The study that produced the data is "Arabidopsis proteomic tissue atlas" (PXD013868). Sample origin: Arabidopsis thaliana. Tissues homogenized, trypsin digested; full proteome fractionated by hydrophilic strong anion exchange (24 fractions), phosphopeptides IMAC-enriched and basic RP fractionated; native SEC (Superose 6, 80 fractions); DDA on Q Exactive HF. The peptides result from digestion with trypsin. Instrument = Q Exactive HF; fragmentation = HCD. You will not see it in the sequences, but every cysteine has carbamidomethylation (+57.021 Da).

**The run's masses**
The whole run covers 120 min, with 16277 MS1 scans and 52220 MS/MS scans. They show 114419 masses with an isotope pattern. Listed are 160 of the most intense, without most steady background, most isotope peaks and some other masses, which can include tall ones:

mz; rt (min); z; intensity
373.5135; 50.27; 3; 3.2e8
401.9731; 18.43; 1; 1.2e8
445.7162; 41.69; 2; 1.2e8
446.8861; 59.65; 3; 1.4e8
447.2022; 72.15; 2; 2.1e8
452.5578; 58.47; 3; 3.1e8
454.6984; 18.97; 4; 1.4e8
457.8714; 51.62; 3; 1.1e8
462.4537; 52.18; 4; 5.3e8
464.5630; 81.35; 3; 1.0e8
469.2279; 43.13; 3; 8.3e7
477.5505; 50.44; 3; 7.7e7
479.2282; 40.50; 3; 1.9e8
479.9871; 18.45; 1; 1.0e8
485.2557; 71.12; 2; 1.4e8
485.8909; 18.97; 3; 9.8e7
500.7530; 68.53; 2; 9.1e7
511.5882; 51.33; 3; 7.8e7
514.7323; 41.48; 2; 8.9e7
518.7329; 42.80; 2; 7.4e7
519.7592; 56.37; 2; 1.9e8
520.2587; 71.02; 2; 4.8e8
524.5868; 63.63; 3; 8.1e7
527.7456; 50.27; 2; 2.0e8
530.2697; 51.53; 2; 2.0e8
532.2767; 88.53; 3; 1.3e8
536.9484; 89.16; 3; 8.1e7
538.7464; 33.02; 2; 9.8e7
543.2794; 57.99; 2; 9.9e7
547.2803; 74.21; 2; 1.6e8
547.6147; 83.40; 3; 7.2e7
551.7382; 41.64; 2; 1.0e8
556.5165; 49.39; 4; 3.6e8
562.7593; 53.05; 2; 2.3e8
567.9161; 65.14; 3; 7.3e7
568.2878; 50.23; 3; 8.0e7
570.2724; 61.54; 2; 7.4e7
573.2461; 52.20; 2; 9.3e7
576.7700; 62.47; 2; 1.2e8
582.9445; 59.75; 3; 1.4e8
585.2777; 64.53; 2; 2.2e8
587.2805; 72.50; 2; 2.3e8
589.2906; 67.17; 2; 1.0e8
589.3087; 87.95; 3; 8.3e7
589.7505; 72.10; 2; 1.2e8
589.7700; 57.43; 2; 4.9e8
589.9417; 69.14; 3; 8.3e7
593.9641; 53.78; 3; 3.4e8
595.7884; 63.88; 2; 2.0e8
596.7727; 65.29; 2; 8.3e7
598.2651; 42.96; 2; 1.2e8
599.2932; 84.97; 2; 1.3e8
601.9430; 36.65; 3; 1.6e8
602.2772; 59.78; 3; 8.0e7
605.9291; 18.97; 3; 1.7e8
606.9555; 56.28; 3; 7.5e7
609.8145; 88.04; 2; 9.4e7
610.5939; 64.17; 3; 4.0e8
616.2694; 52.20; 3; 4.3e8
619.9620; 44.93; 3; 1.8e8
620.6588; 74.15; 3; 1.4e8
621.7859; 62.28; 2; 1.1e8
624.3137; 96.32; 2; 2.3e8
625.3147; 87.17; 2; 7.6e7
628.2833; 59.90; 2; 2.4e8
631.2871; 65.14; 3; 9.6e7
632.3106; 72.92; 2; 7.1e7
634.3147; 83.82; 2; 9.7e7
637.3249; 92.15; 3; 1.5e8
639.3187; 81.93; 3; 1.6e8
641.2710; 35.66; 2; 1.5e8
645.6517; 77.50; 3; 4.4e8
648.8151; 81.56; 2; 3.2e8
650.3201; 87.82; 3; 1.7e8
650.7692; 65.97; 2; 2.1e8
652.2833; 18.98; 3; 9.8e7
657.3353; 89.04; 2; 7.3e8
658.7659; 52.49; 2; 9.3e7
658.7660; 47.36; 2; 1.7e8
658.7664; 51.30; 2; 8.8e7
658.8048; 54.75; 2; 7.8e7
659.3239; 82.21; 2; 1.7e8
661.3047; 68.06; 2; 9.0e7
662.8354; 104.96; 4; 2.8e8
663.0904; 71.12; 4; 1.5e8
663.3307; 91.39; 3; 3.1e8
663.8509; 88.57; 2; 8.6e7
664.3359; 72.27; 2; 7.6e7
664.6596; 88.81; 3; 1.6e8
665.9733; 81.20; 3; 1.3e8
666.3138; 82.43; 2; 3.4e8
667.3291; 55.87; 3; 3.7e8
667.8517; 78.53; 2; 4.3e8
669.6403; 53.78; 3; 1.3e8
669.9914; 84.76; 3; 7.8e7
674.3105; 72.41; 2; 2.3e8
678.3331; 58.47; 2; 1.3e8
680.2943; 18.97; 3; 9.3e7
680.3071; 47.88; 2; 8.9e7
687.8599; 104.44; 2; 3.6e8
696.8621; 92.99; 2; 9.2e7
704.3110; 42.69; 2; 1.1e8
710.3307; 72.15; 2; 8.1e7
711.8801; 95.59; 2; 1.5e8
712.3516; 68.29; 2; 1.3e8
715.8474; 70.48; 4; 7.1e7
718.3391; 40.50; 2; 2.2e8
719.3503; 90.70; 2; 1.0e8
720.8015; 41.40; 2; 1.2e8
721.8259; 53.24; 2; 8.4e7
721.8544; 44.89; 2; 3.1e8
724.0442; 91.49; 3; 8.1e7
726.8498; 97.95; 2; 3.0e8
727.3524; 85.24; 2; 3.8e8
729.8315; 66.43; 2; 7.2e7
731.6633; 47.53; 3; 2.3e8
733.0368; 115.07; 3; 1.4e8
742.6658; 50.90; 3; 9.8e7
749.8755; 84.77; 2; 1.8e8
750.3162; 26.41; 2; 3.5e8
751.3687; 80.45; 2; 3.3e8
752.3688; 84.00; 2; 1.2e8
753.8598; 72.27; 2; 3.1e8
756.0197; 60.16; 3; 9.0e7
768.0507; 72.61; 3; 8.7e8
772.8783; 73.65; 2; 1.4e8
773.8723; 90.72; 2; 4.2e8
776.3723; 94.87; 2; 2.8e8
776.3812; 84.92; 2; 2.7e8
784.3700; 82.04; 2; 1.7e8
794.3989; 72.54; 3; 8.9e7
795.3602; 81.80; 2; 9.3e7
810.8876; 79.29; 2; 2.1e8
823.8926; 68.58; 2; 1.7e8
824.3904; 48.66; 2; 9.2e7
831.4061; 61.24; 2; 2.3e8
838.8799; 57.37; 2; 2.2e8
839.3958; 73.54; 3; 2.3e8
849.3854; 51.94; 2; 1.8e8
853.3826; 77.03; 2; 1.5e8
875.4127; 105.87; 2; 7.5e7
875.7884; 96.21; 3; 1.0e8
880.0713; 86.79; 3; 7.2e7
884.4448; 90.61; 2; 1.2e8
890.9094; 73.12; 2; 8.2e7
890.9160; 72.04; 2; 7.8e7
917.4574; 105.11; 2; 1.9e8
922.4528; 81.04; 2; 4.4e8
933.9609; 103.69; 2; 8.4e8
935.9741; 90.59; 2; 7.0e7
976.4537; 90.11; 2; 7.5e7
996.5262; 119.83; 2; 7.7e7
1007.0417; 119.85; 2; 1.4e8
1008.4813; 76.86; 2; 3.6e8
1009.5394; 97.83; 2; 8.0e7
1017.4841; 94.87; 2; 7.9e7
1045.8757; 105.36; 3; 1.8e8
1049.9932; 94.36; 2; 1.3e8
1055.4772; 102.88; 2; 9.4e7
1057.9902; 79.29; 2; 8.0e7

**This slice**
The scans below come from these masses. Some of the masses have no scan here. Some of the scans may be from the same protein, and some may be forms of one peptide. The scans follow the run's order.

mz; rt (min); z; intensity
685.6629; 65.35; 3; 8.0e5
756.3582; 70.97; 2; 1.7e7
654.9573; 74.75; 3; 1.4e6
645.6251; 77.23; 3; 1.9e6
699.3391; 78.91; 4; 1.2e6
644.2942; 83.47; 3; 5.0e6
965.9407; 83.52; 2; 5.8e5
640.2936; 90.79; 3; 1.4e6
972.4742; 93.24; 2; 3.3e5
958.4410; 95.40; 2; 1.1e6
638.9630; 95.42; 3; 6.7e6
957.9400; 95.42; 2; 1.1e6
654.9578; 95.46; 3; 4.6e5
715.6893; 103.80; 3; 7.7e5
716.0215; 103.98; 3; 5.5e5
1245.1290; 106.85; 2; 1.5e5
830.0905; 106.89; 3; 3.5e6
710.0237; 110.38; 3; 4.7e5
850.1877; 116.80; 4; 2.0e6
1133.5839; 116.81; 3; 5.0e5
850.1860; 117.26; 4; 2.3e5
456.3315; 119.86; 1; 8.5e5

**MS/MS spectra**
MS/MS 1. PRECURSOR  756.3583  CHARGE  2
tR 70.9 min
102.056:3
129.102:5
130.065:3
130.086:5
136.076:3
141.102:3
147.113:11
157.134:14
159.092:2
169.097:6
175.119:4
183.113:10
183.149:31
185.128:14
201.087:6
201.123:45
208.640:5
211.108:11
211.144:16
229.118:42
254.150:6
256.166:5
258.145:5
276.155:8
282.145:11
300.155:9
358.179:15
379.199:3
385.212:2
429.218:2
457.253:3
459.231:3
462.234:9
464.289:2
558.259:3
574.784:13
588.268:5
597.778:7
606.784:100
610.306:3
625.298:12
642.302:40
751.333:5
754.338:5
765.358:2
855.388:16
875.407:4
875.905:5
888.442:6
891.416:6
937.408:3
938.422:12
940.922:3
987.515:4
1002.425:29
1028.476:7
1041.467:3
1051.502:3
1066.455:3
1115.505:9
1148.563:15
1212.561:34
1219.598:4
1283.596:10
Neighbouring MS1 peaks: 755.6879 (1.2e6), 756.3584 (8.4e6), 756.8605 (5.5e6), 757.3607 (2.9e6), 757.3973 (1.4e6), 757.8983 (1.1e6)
Potential peptides: {"EVAPIM[Oxidation]TEYWEK": "99%"}
What each peak is:
- 606.784: y9++
- 201.123: a2
- 229.118: b2
- 642.302: y10++
- 1212.561: y9
- 183.149: internal-PI-CO
- 1002.425: y7
- 211.144: internal-PI
- 855.388: y6
- 1148.563: y9-CH4SO
- 358.179: internal-PIM[Oxidation]
- 574.784: y9-CH4SO++
- 938.422: y7-CH4SO
- 625.298: y4
- 211.108: b2-H2O
- 147.113: y1
- 282.145: b3-H2O
- 1283.596: y10
- 1115.505: y8
- 462.234: y3
- 300.155: b3
- 276.155: y2
- 597.778: y9-H2O++
- 169.097: internal-AP
- 588.268: internal-PIM[Oxidation]TE
- 258.145: y2-H2O
- 754.338: y5
- 130.086: y1-NH3
- 751.333: internal-PIM[Oxidation]TEY
- 129.102: y1-H2O
- 1219.598: y10-CH4SO
- 141.102: internal-AP-CO
- 558.259: y8++
- 136.076: immonium Y
- 102.056: a1
- 379.199: b4-H2O
- 610.306: y10-CH4SO++
- 459.231: internal-PIM[Oxidation]T
- 429.218: internal-APIM[Oxidation]
- 159.092: immonium W

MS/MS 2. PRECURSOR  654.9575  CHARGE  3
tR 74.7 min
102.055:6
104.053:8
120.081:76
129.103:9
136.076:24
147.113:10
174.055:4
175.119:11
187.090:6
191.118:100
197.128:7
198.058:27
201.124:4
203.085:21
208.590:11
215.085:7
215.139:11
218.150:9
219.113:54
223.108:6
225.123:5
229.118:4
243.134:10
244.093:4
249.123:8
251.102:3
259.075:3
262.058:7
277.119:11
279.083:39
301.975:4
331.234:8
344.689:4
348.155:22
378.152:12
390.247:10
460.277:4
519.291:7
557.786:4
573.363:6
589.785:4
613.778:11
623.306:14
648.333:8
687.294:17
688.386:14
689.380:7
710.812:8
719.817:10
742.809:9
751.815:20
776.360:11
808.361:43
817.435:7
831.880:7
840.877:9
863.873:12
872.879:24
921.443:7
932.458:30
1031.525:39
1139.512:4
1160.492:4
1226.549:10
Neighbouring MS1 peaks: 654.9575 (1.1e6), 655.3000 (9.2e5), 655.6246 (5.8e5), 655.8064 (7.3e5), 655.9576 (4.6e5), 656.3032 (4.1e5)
Potential peptides: {"AFELEM[Oxidation]SW[Dioxidation]ICEESKR": "90%"}
What each peak is:
- 191.118: a2
- 120.081: immonium F
- 219.113: b2
- 808.361: y6
- 872.879: y13++
- 348.155: b3
- 751.815: y11++
- 687.294: y10++
- 863.873: y13-H2O++
- 277.119: internal-FE
- 215.139: internal-EL-CO
- 175.119: y1
- 613.778: y9++
- 1226.549: y9
- 390.247: y3
- 243.134: internal-EL
- 719.817: y11-CH4SO++
- 742.809: y11-H2O++
- 840.877: y13-CH4SO++
- 648.333: y5
- 104.053: immonium M
- 249.123: internal-FE-CO
- 921.443: y7
- 519.291: y4
- 102.055: immonium E
- 225.123: internal-EL-H2O
- 1139.512: y8

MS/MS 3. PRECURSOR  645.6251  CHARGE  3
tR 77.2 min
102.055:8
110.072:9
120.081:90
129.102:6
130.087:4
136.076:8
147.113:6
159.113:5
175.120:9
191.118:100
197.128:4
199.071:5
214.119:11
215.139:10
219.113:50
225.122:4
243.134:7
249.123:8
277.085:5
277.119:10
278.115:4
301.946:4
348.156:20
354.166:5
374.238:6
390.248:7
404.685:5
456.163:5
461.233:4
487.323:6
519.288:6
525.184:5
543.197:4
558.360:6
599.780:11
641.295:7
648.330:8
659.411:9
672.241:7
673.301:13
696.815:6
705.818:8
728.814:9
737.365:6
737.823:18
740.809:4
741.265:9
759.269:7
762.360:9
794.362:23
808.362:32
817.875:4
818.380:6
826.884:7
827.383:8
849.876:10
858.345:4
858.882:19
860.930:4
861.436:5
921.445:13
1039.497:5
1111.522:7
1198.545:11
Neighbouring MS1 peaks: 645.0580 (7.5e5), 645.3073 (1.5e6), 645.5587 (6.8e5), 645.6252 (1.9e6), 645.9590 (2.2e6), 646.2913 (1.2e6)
Against scan 2, the neutral mass is about 28.00 Da lighter. Recurring here: scan 2's b2, b3, y1, y3, y4, y5, y6 and y7. Moved by the same mass, divided by the ion's charge: that scan's y8 to 1111.522, y9 to 1198.545, y9++ to 599.780, y10++ to 673.301, y11++ to 737.823.
Potential peptides: {"AFELEM[Oxidation]SW[Trp->Kynurenin]ICEESKR": "90%"}
What each peak is:
- 191.118: a2
- 120.081: immonium F
- 219.113: b2
- 808.362: y6
- 794.362: y12++
- 348.156: b3
- 858.882: y13++
- 737.823: y11++
- 921.445: y7
- 673.301: y10++
- 1198.545: y9
- 599.780: y9++
- 215.139: internal-EL-CO
- 849.876: y13-H2O++
- 277.119: internal-FE
- 728.814: y11-H2O++
- 175.120: y1
- 762.360: y12-CH4SO++
- 102.055: immonium E
- 249.123: internal-FE-CO
- 705.818: y11-CH4SO++
- 827.383: y13-CH4SO++ M+1
- 648.330: y5
- 243.134: internal-EL
- 826.884: y13-CH4SO++
- 641.295: y10-CH4SO++
- 1111.522: y8
- 390.248: y3
- 519.288: y4
- 277.085: internal-EM[Oxidation]
- 404.685: y6++
- 278.115: internal-SW[Trp->Kynurenin]
- 225.122: internal-EL-H2O

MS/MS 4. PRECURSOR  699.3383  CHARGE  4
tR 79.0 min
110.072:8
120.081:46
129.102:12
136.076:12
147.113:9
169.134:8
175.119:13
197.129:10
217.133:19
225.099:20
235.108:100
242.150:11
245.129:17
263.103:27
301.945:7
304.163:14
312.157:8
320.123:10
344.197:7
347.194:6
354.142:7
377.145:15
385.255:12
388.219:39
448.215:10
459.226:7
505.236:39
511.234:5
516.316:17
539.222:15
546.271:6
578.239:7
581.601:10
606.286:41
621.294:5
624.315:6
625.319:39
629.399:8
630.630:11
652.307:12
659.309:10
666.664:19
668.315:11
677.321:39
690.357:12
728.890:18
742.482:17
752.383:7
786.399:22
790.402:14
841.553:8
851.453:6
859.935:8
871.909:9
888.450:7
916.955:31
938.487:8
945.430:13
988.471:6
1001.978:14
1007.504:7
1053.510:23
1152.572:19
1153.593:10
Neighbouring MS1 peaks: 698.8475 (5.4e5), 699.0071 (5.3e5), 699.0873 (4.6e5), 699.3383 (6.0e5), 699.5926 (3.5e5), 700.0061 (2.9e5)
Potential peptides: {"SHEGQIQSLDFHPHEFLLATGSADR picked at isotope +2": "98%"}
What each peak is:
- 120.081: immonium F
- 606.286: y6
- 625.319: a6 M+1
- 677.321: y7
- 505.236: y5
- 225.099: b2
- 539.222: b5
- 1001.978: b17++
- 790.402: y8
- 175.119: y1
- 945.430: b16++
- 652.307: b6
- 668.315: b17+++
- 630.630: b16+++
- 581.601: b15+++
- 659.309: y7-H2O
- 448.215: y4
- 871.909: b15++
- 110.072: immonium H
- 354.142: b3
- 624.315: a6
- 511.234: internal-PHEF

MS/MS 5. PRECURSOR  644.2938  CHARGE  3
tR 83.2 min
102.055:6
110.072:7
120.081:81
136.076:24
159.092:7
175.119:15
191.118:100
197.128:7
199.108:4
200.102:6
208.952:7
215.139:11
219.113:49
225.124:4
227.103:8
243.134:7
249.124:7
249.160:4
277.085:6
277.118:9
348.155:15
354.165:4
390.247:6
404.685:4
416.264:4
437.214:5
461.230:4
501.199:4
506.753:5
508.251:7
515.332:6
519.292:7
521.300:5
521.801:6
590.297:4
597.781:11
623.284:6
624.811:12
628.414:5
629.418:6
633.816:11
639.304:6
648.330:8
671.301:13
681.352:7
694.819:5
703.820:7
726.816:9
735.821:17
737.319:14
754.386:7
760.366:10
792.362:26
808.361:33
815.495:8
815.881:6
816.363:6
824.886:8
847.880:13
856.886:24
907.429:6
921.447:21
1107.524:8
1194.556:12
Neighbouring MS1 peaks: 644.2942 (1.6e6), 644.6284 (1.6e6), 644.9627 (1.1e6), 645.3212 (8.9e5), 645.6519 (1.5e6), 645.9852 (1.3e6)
Compared with scan 3, this peptide measures about 3.99 Da lighter. Shared peaks include scan 3's b3, y1, y3, y4, y5, y6, y6++ and y7. Moved by the same mass, divided by the ion's charge: scan 3's y8 to 1107.524, y9 to 1194.556, y9++ to 597.781, y10++ to 671.301, y11++ to 735.821.
Potential peptides: {"AFELEM[Oxidation]SWICEESKR": "99%"}
What each peak is:
- 191.118: a2
- 120.081: immonium F
- 219.113: b2
- 808.361: y6
- 792.362: y12++
- 856.886: y13++
- 921.447: y7
- 735.821: y11++
- 348.155: b3
- 175.119: y1
- 737.319: b6
- 847.880: y13-H2O++
- 671.301: y10++
- 1194.556: y9
- 215.139: internal-EL-CO
- 597.781: y9++
- 760.366: y12-CH4SO++
- 277.118: internal-FE
- 726.816: y11-H2O++
- 1107.524: y8
- 824.886: y13-CH4SO++
- 648.330: y5
- 703.820: y11-CH4SO++
- 159.092: immonium W
- 519.292: y4
- 243.134: internal-EL
- 249.124: internal-FE-CO
- 390.247: y3
- 639.304: y10-CH4SO++
- 102.055: immonium E
- 277.085: internal-EM[Oxidation]
- 461.230: y7++
- 225.124: internal-EL-H2O
- 404.685: y6++

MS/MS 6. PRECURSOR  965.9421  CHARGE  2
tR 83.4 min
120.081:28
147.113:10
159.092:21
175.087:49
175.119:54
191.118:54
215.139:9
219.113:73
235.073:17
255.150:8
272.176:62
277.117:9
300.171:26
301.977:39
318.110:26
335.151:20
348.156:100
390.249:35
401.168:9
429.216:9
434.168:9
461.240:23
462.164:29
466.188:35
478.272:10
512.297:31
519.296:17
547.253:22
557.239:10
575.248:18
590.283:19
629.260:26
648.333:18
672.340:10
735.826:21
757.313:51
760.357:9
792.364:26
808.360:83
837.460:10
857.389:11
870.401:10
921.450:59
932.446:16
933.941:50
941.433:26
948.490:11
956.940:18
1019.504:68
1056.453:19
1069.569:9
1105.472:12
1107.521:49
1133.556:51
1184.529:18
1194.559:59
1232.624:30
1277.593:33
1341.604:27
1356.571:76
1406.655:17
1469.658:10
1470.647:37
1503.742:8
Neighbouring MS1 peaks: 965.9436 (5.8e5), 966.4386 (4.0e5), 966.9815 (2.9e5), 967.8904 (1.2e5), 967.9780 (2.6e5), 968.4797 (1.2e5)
Same neutral mass as scan 5, at another charge and at about the same time. Recurring here: that scan's y4, y5, y6, y7, y8, y9, y11++ and y12++.
Potential peptides: {"AFELEM[Oxidation]SWICEESKR": "99%"}
What each peak is:
- 348.156: b3
- 808.360: y6
- 219.113: b2
- 921.450: y7
- 1194.559: y9
- 175.119: y1
- 191.118: a2
- 933.941: precursor-CH4SO++
- 1107.521: y8
- 1470.647: y11
- 390.249: y3
- 1277.593: y10-CH4SO
- 120.081: immonium F
- 1341.604: y10
- 792.364: y12++
- 461.240: b4
- 159.092: immonium W
- 735.826: y11++
- 590.283: b5
- 956.940: precursor-H2O++
- 648.333: y5
- 235.073: internal-M[Oxidation]S
- 519.296: y4
- 277.117: internal-FE
- 760.357: b7-CH4SO
Further peaks fit a co-eluting peptide: WIEDGVVNPTDEVIM[Oxidation]AK, 2+, precursor 966.48. Ions: y1 147.113, b2 300.171, b3 429.216, y4 478.272, y9 1019.504, y10 1133.556, y11 1232.624, y14 1503.742

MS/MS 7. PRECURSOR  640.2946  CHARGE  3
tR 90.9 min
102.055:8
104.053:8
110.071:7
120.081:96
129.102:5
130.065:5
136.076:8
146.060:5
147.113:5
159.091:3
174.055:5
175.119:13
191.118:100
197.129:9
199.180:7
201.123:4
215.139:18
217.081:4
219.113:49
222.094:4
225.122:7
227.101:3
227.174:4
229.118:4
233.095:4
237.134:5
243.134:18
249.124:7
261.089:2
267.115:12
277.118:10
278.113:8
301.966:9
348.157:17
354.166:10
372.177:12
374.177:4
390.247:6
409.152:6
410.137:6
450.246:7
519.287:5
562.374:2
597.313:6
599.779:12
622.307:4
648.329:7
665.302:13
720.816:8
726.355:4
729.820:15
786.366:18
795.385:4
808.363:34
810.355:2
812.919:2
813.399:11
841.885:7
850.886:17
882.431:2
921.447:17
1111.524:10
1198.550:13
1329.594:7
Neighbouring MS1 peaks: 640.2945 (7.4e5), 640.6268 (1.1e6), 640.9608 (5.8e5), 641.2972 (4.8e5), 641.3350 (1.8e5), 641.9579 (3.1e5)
Relative to scan 3, this peptide measures about 15.99 Da lighter. Shared peaks include scan 3's b3, y1, y3, y4, y5, y7, y9 and y9++. Moved by the same mass, divided by the ion's charge: that scan's y10++ to 665.302, y11++ to 729.820, y12++ to 786.366, y13++ to 850.886.
Potential peptides: {"AFELEMSW[Trp->Kynurenin]ICEESKR": "90%"}
What each peak is:
- 191.118: a2
- 120.081: immonium F
- 219.113: b2
- 808.363: b7
- 243.134: internal-EL
- 786.366: y12++
- 215.139: internal-EL-CO
- 921.447: y7
- 348.157: b3
- 850.886: y13++
- 729.820: y11++
- 175.119: y1
- 665.302: y10++
- 1198.550: y9
- 599.779: y9++
- 372.177: internal-ELE
- 1111.524: b9
- 354.166: internal-ELE-H2O
- 277.118: internal-FE
- 104.053: immonium M
- 278.113: internal-SW[Trp->Kynurenin]
- 102.055: immonium E
- 720.816: y11-H2O++
- 648.329: y5
- 225.122: internal-EL-H2O
- 249.124: internal-FE-CO
- 841.885: y13-H2O++
- 1329.594: y10
- 390.247: y3
- 409.152: internal-MSW[Trp->Kynurenin]
- 519.287: y4
- 233.095: internal-EM-CO
- 217.081: internal-ES
- 374.177: internal-LEM
- 159.091: immonium W
- 261.089: internal-EM

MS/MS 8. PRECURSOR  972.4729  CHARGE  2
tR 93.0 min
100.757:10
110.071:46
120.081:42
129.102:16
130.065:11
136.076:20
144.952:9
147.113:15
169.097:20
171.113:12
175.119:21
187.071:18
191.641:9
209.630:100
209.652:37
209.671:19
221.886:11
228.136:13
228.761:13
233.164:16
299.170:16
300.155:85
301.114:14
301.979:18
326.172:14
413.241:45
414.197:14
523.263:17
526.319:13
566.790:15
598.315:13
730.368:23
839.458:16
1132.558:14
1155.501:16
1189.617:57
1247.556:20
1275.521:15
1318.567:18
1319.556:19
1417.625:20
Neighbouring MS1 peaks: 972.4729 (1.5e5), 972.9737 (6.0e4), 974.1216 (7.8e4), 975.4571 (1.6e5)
Potential peptides: {"GELLLVYDYM[Oxidation]PNGSLDK picked at isotope +1": "99%"}
What each peak is:
- 300.155: b3
- 413.241: b4
- 730.368: y7
- 1417.625: y12
- 136.076: immonium Y
- 1318.567: y11
- 187.071: b2
- 1155.501: y10
- 129.102: y1-H2O
- 147.113: y1
- 526.319: b5

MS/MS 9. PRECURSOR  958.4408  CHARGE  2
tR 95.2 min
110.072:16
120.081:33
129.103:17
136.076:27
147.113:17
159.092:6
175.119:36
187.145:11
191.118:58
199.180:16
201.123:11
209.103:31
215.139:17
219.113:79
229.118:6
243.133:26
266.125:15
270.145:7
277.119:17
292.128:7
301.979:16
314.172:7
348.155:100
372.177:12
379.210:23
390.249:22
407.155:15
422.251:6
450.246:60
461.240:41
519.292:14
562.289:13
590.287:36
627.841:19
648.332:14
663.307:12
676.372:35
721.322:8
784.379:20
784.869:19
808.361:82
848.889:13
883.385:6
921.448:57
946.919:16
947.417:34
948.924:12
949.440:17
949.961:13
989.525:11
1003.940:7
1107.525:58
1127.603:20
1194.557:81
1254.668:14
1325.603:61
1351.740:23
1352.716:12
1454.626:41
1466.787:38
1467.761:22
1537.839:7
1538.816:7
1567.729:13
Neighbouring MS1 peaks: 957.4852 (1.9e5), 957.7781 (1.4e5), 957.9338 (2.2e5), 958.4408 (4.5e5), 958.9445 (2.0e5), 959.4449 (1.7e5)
Potential peptides: {"AFELEMSWICEESKR picked at isotope +1": "99%"}
What each peak is:
- 348.155: b3
- 808.361: b7
- 1194.557: y9
- 219.113: b2
- 1325.603: y10
- 1107.525: b9
- 191.118: a2
- 921.448: y7
- 1454.626: y11
- 461.240: b4
- 175.119: y1
- 590.287: b5
- 120.081: immonium F
- 243.133: internal-EL
- 390.249: y3
- 784.379: y12++
- 277.119: internal-FE
- 215.139: internal-EL-CO
- 949.440: precursor-NH3++
- 519.292: y4
- 648.332: y5
- 1567.729: y12
- 848.889: y13++
- 562.289: a5
- 663.307: y10++
- 948.924: precursor-H2O++
- 372.177: internal-ELE
- 721.322: b6
- 159.092: immonium W

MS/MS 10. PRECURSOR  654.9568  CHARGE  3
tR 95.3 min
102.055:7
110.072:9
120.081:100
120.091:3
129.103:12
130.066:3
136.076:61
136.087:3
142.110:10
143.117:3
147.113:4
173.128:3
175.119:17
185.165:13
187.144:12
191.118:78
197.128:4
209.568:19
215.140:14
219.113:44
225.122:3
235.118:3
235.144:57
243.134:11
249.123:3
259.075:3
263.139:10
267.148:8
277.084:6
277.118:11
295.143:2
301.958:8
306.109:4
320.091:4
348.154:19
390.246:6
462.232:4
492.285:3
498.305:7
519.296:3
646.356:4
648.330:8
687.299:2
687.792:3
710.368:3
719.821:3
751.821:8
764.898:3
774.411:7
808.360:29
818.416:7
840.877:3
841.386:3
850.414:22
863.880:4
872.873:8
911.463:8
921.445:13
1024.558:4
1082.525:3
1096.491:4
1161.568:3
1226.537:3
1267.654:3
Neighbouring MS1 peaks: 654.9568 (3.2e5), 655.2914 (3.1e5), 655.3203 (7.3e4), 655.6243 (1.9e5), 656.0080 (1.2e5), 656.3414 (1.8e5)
The same precursor as scan 2, but 21 min later. Shared peaks include scan 2's y3, y5, y6, y7, y9, y10++, y11++ and y13++.
Potential peptides: {"AFELEM[Oxidation]SW[Dioxidation]ICEESKR": "90%"}
What each peak is:
- 120.081: immonium F
- 191.118: a2
- 219.113: b2
- 808.360: y6
- 348.154: b3
- 175.119: y1
- 215.140: internal-EL-CO
- 921.445: y7
- 243.134: internal-EL
- 277.118: internal-FE
- 872.873: y13++
- 751.821: y11++
- 648.330: y5
- 102.055: immonium E
- 390.246: y3
- 277.084: internal-EM[Oxidation]
- 306.109: internal-SW[Dioxidation]
- 863.880: y13-H2O++
- 249.123: internal-FE-CO
- 841.386: y13-CH4SO++ M+1
- 719.821: y11-CH4SO++
- 225.122: internal-EL-H2O
- 840.877: y13-CH4SO++
- 259.075: internal-EM[Oxidation]-H2O
- 1226.537: y9
- 687.299: y10++

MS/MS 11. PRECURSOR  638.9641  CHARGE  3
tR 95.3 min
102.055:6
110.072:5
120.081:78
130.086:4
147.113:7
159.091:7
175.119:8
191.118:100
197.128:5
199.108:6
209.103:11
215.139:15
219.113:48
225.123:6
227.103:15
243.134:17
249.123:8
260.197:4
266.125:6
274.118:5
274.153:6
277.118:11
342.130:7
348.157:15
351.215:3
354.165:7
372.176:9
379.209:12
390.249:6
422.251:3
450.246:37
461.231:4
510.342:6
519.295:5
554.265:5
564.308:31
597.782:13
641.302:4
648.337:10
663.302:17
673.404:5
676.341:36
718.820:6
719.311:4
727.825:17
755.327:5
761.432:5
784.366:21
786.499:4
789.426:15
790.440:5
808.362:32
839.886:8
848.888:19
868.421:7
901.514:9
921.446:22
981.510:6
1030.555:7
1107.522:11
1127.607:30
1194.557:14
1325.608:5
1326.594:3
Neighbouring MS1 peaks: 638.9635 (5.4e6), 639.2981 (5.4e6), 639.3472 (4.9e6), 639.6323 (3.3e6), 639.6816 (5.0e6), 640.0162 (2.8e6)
Relative to scan 7, the neutral mass is about 3.99 Da lighter. Shared peaks include that scan's b2, b3, b7, y1, y3, y4, y5 and y7. Shifted by that mass, divided by the ion's charge: that scan's b9 to 1107.522, y9 to 1194.557, y9++ to 597.782, y10 to 1325.608, y10++ to 663.302.
Potential peptides: {"AFELEMSWICEESKR": "99%"}
What each peak is:
- 191.118: a2
- 120.081: immonium F
- 219.113: b2
- 808.362: b7
- 921.446: y7
- 784.366: y12++
- 848.888: y13++
- 663.302: y10++
- 727.825: y11++
- 243.134: internal-EL
- 348.157: b3
- 215.139: internal-EL-CO
- 1194.557: y9
- 597.782: y9++
- 277.118: internal-FE
- 1107.522: b9
- 648.337: y5
- 372.176: internal-ELE
- 839.886: y13-H2O++
- 249.123: internal-FE-CO
- 175.119: y1
- 354.165: internal-ELE-H2O
- 159.091: immonium W
- 225.123: internal-EL-H2O
- 390.249: y3
- 718.820: y11-H2O++
- 102.055: immonium E
- 1325.608: y10
- 554.265: y8++
- 274.118: internal-SW
- 519.295: y4
- 719.311: y11-NH3++
Further peaks fit a co-eluting peptide: AHGLAPEIPEDLYHLIK, 3+, precursor 639.35. Ions: y1 147.113, b2 209.103, y2 260.197, b3 266.125, b4 379.209, b5 450.246, y4 510.342, y5 673.404, b7 676.341, b8 789.426, y7 901.514, y8 1030.555, y9 1127.607

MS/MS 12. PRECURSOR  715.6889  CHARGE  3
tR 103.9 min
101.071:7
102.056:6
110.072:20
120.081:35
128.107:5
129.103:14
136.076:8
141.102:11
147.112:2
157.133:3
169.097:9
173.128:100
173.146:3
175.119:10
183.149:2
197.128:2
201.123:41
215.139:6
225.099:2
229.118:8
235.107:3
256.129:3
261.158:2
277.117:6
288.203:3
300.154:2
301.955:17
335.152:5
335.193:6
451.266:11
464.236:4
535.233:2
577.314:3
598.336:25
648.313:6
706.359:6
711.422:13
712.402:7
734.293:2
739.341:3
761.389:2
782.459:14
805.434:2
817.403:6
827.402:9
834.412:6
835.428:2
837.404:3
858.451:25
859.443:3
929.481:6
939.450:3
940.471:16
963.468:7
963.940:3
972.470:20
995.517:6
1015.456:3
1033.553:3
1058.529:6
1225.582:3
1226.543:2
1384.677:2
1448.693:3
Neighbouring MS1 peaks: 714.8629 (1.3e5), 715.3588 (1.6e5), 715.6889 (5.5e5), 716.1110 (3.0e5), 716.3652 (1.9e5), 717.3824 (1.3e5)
Potential peptides: {"TVSALSHNEFEM[Oxidation]ALFYLR picked at isotope +1": "99%"}
What each peak is:
- 173.128: a2
- 201.123: b2
- 120.081: immonium F
- 598.336: y4
- 972.470: y16++
- 110.072: immonium H
- 940.471: y16-CH4SO++
- 782.459: y6
- 711.422: y5
- 451.266: y3
- 175.119: y1
- 136.076: immonium Y
- 963.468: y16-H2O++
- 929.481: y7
- 1058.529: y8
- 277.117: internal-EF
- 102.056: immonium E
- 288.203: y2
- 939.450: b9
- 1448.693: y11
- 225.099: internal-SH
- 261.158: internal-LF

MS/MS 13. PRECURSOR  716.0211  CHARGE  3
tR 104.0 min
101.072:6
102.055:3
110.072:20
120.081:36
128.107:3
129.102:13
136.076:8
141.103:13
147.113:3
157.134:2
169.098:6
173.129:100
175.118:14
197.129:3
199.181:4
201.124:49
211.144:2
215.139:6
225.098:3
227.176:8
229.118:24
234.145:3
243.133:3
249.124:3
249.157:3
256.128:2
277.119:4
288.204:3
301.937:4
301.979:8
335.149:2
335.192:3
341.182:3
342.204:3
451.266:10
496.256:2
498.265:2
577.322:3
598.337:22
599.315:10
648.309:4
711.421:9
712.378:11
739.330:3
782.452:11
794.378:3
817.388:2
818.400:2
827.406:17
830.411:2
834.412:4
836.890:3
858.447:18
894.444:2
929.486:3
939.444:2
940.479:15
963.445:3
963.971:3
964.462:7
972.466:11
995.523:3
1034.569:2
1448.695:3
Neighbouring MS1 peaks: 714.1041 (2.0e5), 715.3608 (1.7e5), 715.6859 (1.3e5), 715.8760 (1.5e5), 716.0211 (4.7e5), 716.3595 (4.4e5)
Potential peptides: {"TVSALSHNEFEM[Oxidation]ALFYLR picked at isotope +2": "99%"}
What each peak is:
- 173.129: a2
- 201.124: b2
- 120.081: immonium F
- 598.337: y4
- 110.072: immonium H
- 175.118: y1
- 972.466: y16++
- 782.452: y6
- 451.266: y3
- 711.421: y5
- 136.076: immonium Y
- 277.119: internal-EF
- 102.055: immonium E
- 341.182: b4-H2O
- 288.204: y2
- 1448.695: y11
- 249.124: internal-EF-CO
- 836.890: y13++
- 929.486: y7
- 963.971: y16-NH3++
- 225.098: internal-SH
- 939.444: b9

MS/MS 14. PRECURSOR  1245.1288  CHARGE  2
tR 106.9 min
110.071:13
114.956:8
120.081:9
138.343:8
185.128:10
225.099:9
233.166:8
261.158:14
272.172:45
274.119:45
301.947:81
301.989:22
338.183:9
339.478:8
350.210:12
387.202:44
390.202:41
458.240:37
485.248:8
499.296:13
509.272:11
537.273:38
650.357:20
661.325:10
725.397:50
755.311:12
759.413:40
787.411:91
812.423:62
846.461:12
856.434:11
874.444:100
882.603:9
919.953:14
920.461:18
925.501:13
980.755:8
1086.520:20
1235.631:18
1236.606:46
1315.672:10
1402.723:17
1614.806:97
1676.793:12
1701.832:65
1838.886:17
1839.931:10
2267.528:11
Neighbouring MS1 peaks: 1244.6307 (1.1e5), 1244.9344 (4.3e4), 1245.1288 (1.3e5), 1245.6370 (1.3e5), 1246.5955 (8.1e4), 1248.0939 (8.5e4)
Potential peptides: {"IFEFLHSPDSGFSVISPENLPR picked at isotope +1": "99%"}
What each peak is:
- 874.444: b7
- 1614.806: y15
- 787.411: b6
- 1701.832: y16
- 812.423: y7
- 725.397: y6
- 272.172: y2
- 390.202: b3
- 759.413: a6
- 537.273: b4
- 1086.520: b9
- 650.357: b5
- 920.461: y17++ M+1
- 1235.631: precursor-H2O++
- 1402.723: y13
- 1838.886: y17
- 919.953: y17++
- 261.158: b2
- 110.071: immonium H
- 925.501: y8
- 499.296: y4
- 856.434: b7-H2O
- 509.272: a4
- 120.081: immonium F
- 338.183: internal-LHS
- 225.099: internal-HS
- 485.248: internal-FLHS
- 233.166: a2

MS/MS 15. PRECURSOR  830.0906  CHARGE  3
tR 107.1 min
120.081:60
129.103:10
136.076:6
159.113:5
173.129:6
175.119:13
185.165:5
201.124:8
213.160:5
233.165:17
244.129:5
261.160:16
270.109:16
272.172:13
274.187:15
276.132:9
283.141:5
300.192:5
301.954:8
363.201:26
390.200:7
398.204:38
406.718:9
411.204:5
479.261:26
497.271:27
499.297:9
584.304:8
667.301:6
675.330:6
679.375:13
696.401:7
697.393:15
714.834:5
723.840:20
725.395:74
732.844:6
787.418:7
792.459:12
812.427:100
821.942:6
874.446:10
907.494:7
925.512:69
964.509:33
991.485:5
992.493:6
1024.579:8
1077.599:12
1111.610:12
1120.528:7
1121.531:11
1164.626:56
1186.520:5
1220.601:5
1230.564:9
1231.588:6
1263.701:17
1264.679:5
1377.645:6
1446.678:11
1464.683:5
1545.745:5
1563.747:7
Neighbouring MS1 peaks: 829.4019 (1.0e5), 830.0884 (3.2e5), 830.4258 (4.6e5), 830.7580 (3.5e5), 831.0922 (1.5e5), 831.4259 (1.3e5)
Potential peptides: {"IFEFLHSPDSGFSVISPENLPR": "99%"}
What each peak is:
- 812.427: y7
- 725.395: y6
- 925.512: y8
- 120.081: immonium F
- 398.204: y7-NH3++
- 363.201: y6++
- 723.840: b13-H2O++
- 233.165: a2
- 261.160: b2
- 272.172: y2
- 175.119: y1
- 1111.610: y10
- 1446.678: b13-H2O
- 874.446: b7
- 499.297: y4
- 406.718: y7++
- 1024.579: y9
- 201.124: internal-IS
- 390.200: b3
- 907.494: y8-H2O
- 787.418: b6
- 1563.747: b14
- 1377.645: b12
- 732.844: b13++
- 173.129: internal-IS-CO
- 1464.683: b13
- 185.165: internal-VI-CO
- 213.160: internal-VI
- 1545.745: b14-H2O
- 300.192: internal-SVI

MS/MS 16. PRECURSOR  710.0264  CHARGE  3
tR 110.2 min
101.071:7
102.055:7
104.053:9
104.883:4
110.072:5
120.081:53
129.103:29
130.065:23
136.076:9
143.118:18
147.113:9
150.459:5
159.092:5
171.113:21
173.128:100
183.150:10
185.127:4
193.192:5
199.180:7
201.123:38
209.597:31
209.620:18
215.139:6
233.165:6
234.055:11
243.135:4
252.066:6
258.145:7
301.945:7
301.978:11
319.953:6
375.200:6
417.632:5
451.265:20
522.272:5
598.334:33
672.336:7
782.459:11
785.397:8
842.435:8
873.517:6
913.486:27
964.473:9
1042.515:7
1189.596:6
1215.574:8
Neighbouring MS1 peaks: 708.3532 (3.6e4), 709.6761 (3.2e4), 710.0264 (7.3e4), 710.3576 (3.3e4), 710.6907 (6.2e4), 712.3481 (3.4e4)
Potential peptides: {"TVSALSHNEFEMALFYLR": "90%"}
What each peak is:
- 173.128: a2
- 120.081: immonium F
- 201.123: b2
- 598.334: y4
- 913.486: y7
- 451.265: y3
- 782.459: y6
- 136.076: immonium Y
- 964.473: y16++
- 104.053: immonium M
- 1215.574: b11
- 102.055: immonium E
- 258.145: internal-VSA
- 1189.596: y9
- 110.072: immonium H
- 185.127: internal-AL

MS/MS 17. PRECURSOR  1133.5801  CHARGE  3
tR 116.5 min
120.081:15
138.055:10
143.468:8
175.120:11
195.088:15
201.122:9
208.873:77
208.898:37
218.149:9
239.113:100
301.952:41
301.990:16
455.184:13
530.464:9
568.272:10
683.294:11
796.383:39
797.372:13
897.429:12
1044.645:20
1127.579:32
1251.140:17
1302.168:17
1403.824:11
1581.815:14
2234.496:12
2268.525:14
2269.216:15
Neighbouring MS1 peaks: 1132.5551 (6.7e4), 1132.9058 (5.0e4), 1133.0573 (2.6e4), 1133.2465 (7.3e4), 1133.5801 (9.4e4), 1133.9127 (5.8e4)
Potential peptides: {"THSELDLTSQSDVESFFATEKPVYVILAAAK picked at isotope +2": "70%", "THSELDLTSQ[Deamidated]SDVESFFATEKPVYVILAAAK picked at isotope +1": "20%"}
The 1 Da shift has two readings: isotope or deamidation.
What each peak is, assuming the first:
- 239.113: b2
- 796.383: b7
- 1044.645: y10
- 120.081: immonium F
- 455.184: b4
- 897.429: b8
- 683.294: b6
- 568.272: b5
- 201.122: y2-NH3
- 218.149: y2

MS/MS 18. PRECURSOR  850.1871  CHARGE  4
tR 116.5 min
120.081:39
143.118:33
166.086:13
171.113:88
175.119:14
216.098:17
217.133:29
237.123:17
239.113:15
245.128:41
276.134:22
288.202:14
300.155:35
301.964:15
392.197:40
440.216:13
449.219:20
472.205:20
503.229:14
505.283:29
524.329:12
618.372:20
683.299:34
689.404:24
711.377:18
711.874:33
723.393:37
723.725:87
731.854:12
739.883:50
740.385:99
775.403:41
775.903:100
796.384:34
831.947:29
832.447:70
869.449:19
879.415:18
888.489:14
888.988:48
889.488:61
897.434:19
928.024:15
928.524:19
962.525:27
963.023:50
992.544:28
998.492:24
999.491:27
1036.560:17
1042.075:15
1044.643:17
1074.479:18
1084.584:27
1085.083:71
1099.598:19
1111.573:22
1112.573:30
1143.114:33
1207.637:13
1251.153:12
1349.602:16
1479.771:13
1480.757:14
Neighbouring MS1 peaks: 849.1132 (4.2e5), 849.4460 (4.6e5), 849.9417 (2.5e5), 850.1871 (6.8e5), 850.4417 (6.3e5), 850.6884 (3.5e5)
Potential peptides: {"THSELDLTSQSDVESFFATEKPVYVILAAAK picked at isotope +1": "85%"}
What each peak is:
- 120.081: immonium F
- 683.299: b6
- 796.384: b7
- 1143.114: y21++
- 992.544: y18++
- 449.219: b8++
- 1099.598: y20++
- 897.434: b8
- 928.524: y17++ M+1
- 879.415: b8-H2O
- 1044.643: y10
- 239.113: b2
- 928.024: y17++
- 1042.075: y19++
- 440.216: b8-H2O++

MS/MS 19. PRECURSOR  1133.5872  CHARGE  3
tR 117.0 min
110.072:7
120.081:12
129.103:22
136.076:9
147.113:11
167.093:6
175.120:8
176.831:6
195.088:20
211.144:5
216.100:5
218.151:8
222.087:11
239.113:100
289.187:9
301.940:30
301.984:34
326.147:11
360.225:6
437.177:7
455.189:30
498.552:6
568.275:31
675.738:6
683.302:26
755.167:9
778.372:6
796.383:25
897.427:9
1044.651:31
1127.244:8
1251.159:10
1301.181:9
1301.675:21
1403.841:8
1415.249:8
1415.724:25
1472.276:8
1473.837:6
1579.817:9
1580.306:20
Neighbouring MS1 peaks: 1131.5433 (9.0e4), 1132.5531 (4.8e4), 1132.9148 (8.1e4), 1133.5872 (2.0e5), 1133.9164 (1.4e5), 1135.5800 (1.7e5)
Potential peptides: {"THSELDLTSQSDVESFFATEKPVYVILAAAK picked at isotope +2": "65%", "THSELDLTSQ[Deamidated]SDVESFFATEKPVYVILAAAK picked at isotope +1": "25%"}
The 1 Da shift has two readings: isotope or deamidation.
What each peak is, assuming the first:
- 239.113: b2
- 1044.651: y10
- 568.275: b5
- 455.189: b4
- 683.302: b6
- 796.383: b7
- 129.103: y1-H2O
- 1301.675: y24++ M+1
- 1580.306: y29++ M+1
- 120.081: immonium F
- 326.147: b3
- 147.113: y1
- 897.427: b8
- 136.076: immonium Y
- 289.187: y3
- 1579.817: y29++
- 1301.181: y24++
- 1415.249: y26++
- 218.151: y2
- 1127.244: precursor-NH3+++
- 110.072: immonium H
- 437.177: b4-H2O
- 360.225: y4
- 778.372: b7-H2O
- 216.100: internal-SQ

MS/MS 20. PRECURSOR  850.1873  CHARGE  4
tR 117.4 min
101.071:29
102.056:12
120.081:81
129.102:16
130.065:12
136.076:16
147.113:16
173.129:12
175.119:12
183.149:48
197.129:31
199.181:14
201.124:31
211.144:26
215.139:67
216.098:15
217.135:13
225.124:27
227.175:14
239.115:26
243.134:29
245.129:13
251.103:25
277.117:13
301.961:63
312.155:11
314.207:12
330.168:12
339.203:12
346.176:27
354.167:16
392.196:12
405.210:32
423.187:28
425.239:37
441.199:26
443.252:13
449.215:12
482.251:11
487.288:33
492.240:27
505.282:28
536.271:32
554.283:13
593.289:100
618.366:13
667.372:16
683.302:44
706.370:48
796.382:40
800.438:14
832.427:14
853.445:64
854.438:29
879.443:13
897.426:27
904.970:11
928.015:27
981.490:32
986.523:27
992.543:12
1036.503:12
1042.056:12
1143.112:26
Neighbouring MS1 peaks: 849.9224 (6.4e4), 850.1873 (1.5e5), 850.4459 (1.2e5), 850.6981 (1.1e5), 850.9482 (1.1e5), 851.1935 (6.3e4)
Potential peptides: {"THSELDLTSQSDVESFFATEKPVYVILAAAK picked at isotope +1": "90%"}
What each peak is:
- 120.081: immonium F
- 683.302: b6
- 796.382: b7
- 201.124: y2-NH3
- 101.071: immonium Q
- 928.015: y17++
- 897.426: b8
- 239.115: b2
- 1143.112: y21++
- 129.102: y1-H2O
- 147.113: y1
- 136.076: immonium Y
- 443.252: internal-LDLT
- 992.543: y18++
- 449.215: b8++
- 102.056: immonium E

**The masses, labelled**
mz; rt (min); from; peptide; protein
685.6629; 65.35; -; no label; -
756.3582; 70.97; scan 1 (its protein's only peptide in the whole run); EVAPIM[Oxidation]TEYWEK; ACX4 (rests on one peptide)
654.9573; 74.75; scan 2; AFELEM[Oxidation]SW[Dioxidation]ICEESKR; PAG1
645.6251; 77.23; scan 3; AFELEM[Oxidation]SW[Trp->Kynurenin]ICEESKR; PAG1
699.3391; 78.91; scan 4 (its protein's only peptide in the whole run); SHEGQIQSLDFHPHEFLLATGSADR picked at isotope +2; KTN80.4 (rests on one peptide)
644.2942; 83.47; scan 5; AFELEM[Oxidation]SWICEESKR; PAG1
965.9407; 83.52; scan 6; AFELEM[Oxidation]SWICEESKR; PAG1
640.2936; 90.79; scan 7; AFELEMSW[Trp->Kynurenin]ICEESKR; PAG1
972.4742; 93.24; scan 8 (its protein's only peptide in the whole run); GELLLVYDYM[Oxidation]PNGSLDK picked at isotope +1; LECRK41 (or a close relative) (rests on one peptide)
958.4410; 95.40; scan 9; AFELEMSWICEESKR picked at isotope +1; PAG1
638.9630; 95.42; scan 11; AFELEMSWICEESKR; PAG1
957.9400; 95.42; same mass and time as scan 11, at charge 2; AFELEMSWICEESKR; PAG1
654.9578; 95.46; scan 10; AFELEM[Oxidation]SW[Dioxidation]ICEESKR; PAG1
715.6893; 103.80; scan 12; TVSALSHNEFEM[Oxidation]ALFYLR picked at isotope +1; Transmembrane protein (A0A1I9LQC2)
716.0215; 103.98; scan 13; TVSALSHNEFEM[Oxidation]ALFYLR picked at isotope +2; Transmembrane protein (A0A1I9LQC2)
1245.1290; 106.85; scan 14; IFEFLHSPDSGFSVISPENLPR picked at isotope +1; Importin N-terminal domain-containing protein (A0A178VBV4)
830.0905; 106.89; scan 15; IFEFLHSPDSGFSVISPENLPR; Importin N-terminal domain-containing protein (A0A178VBV4)
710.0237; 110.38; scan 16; TVSALSHNEFEMALFYLR; Transmembrane protein (A0A1I9LQC2)
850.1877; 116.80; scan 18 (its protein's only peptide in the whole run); THSELDLTSQSDVESFFATEKPVYVILAAAK picked at isotope +1; GER2 (rests on one peptide)
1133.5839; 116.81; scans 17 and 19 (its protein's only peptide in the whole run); THSELDLTSQSDVESFFATEKPVYVILAAAK picked at isotope +2 (uncertain); GER2 (rests on one peptide)
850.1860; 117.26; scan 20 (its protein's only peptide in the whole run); THSELDLTSQSDVESFFATEKPVYVILAAAK picked at isotope +1; GER2 (rests on one peptide)
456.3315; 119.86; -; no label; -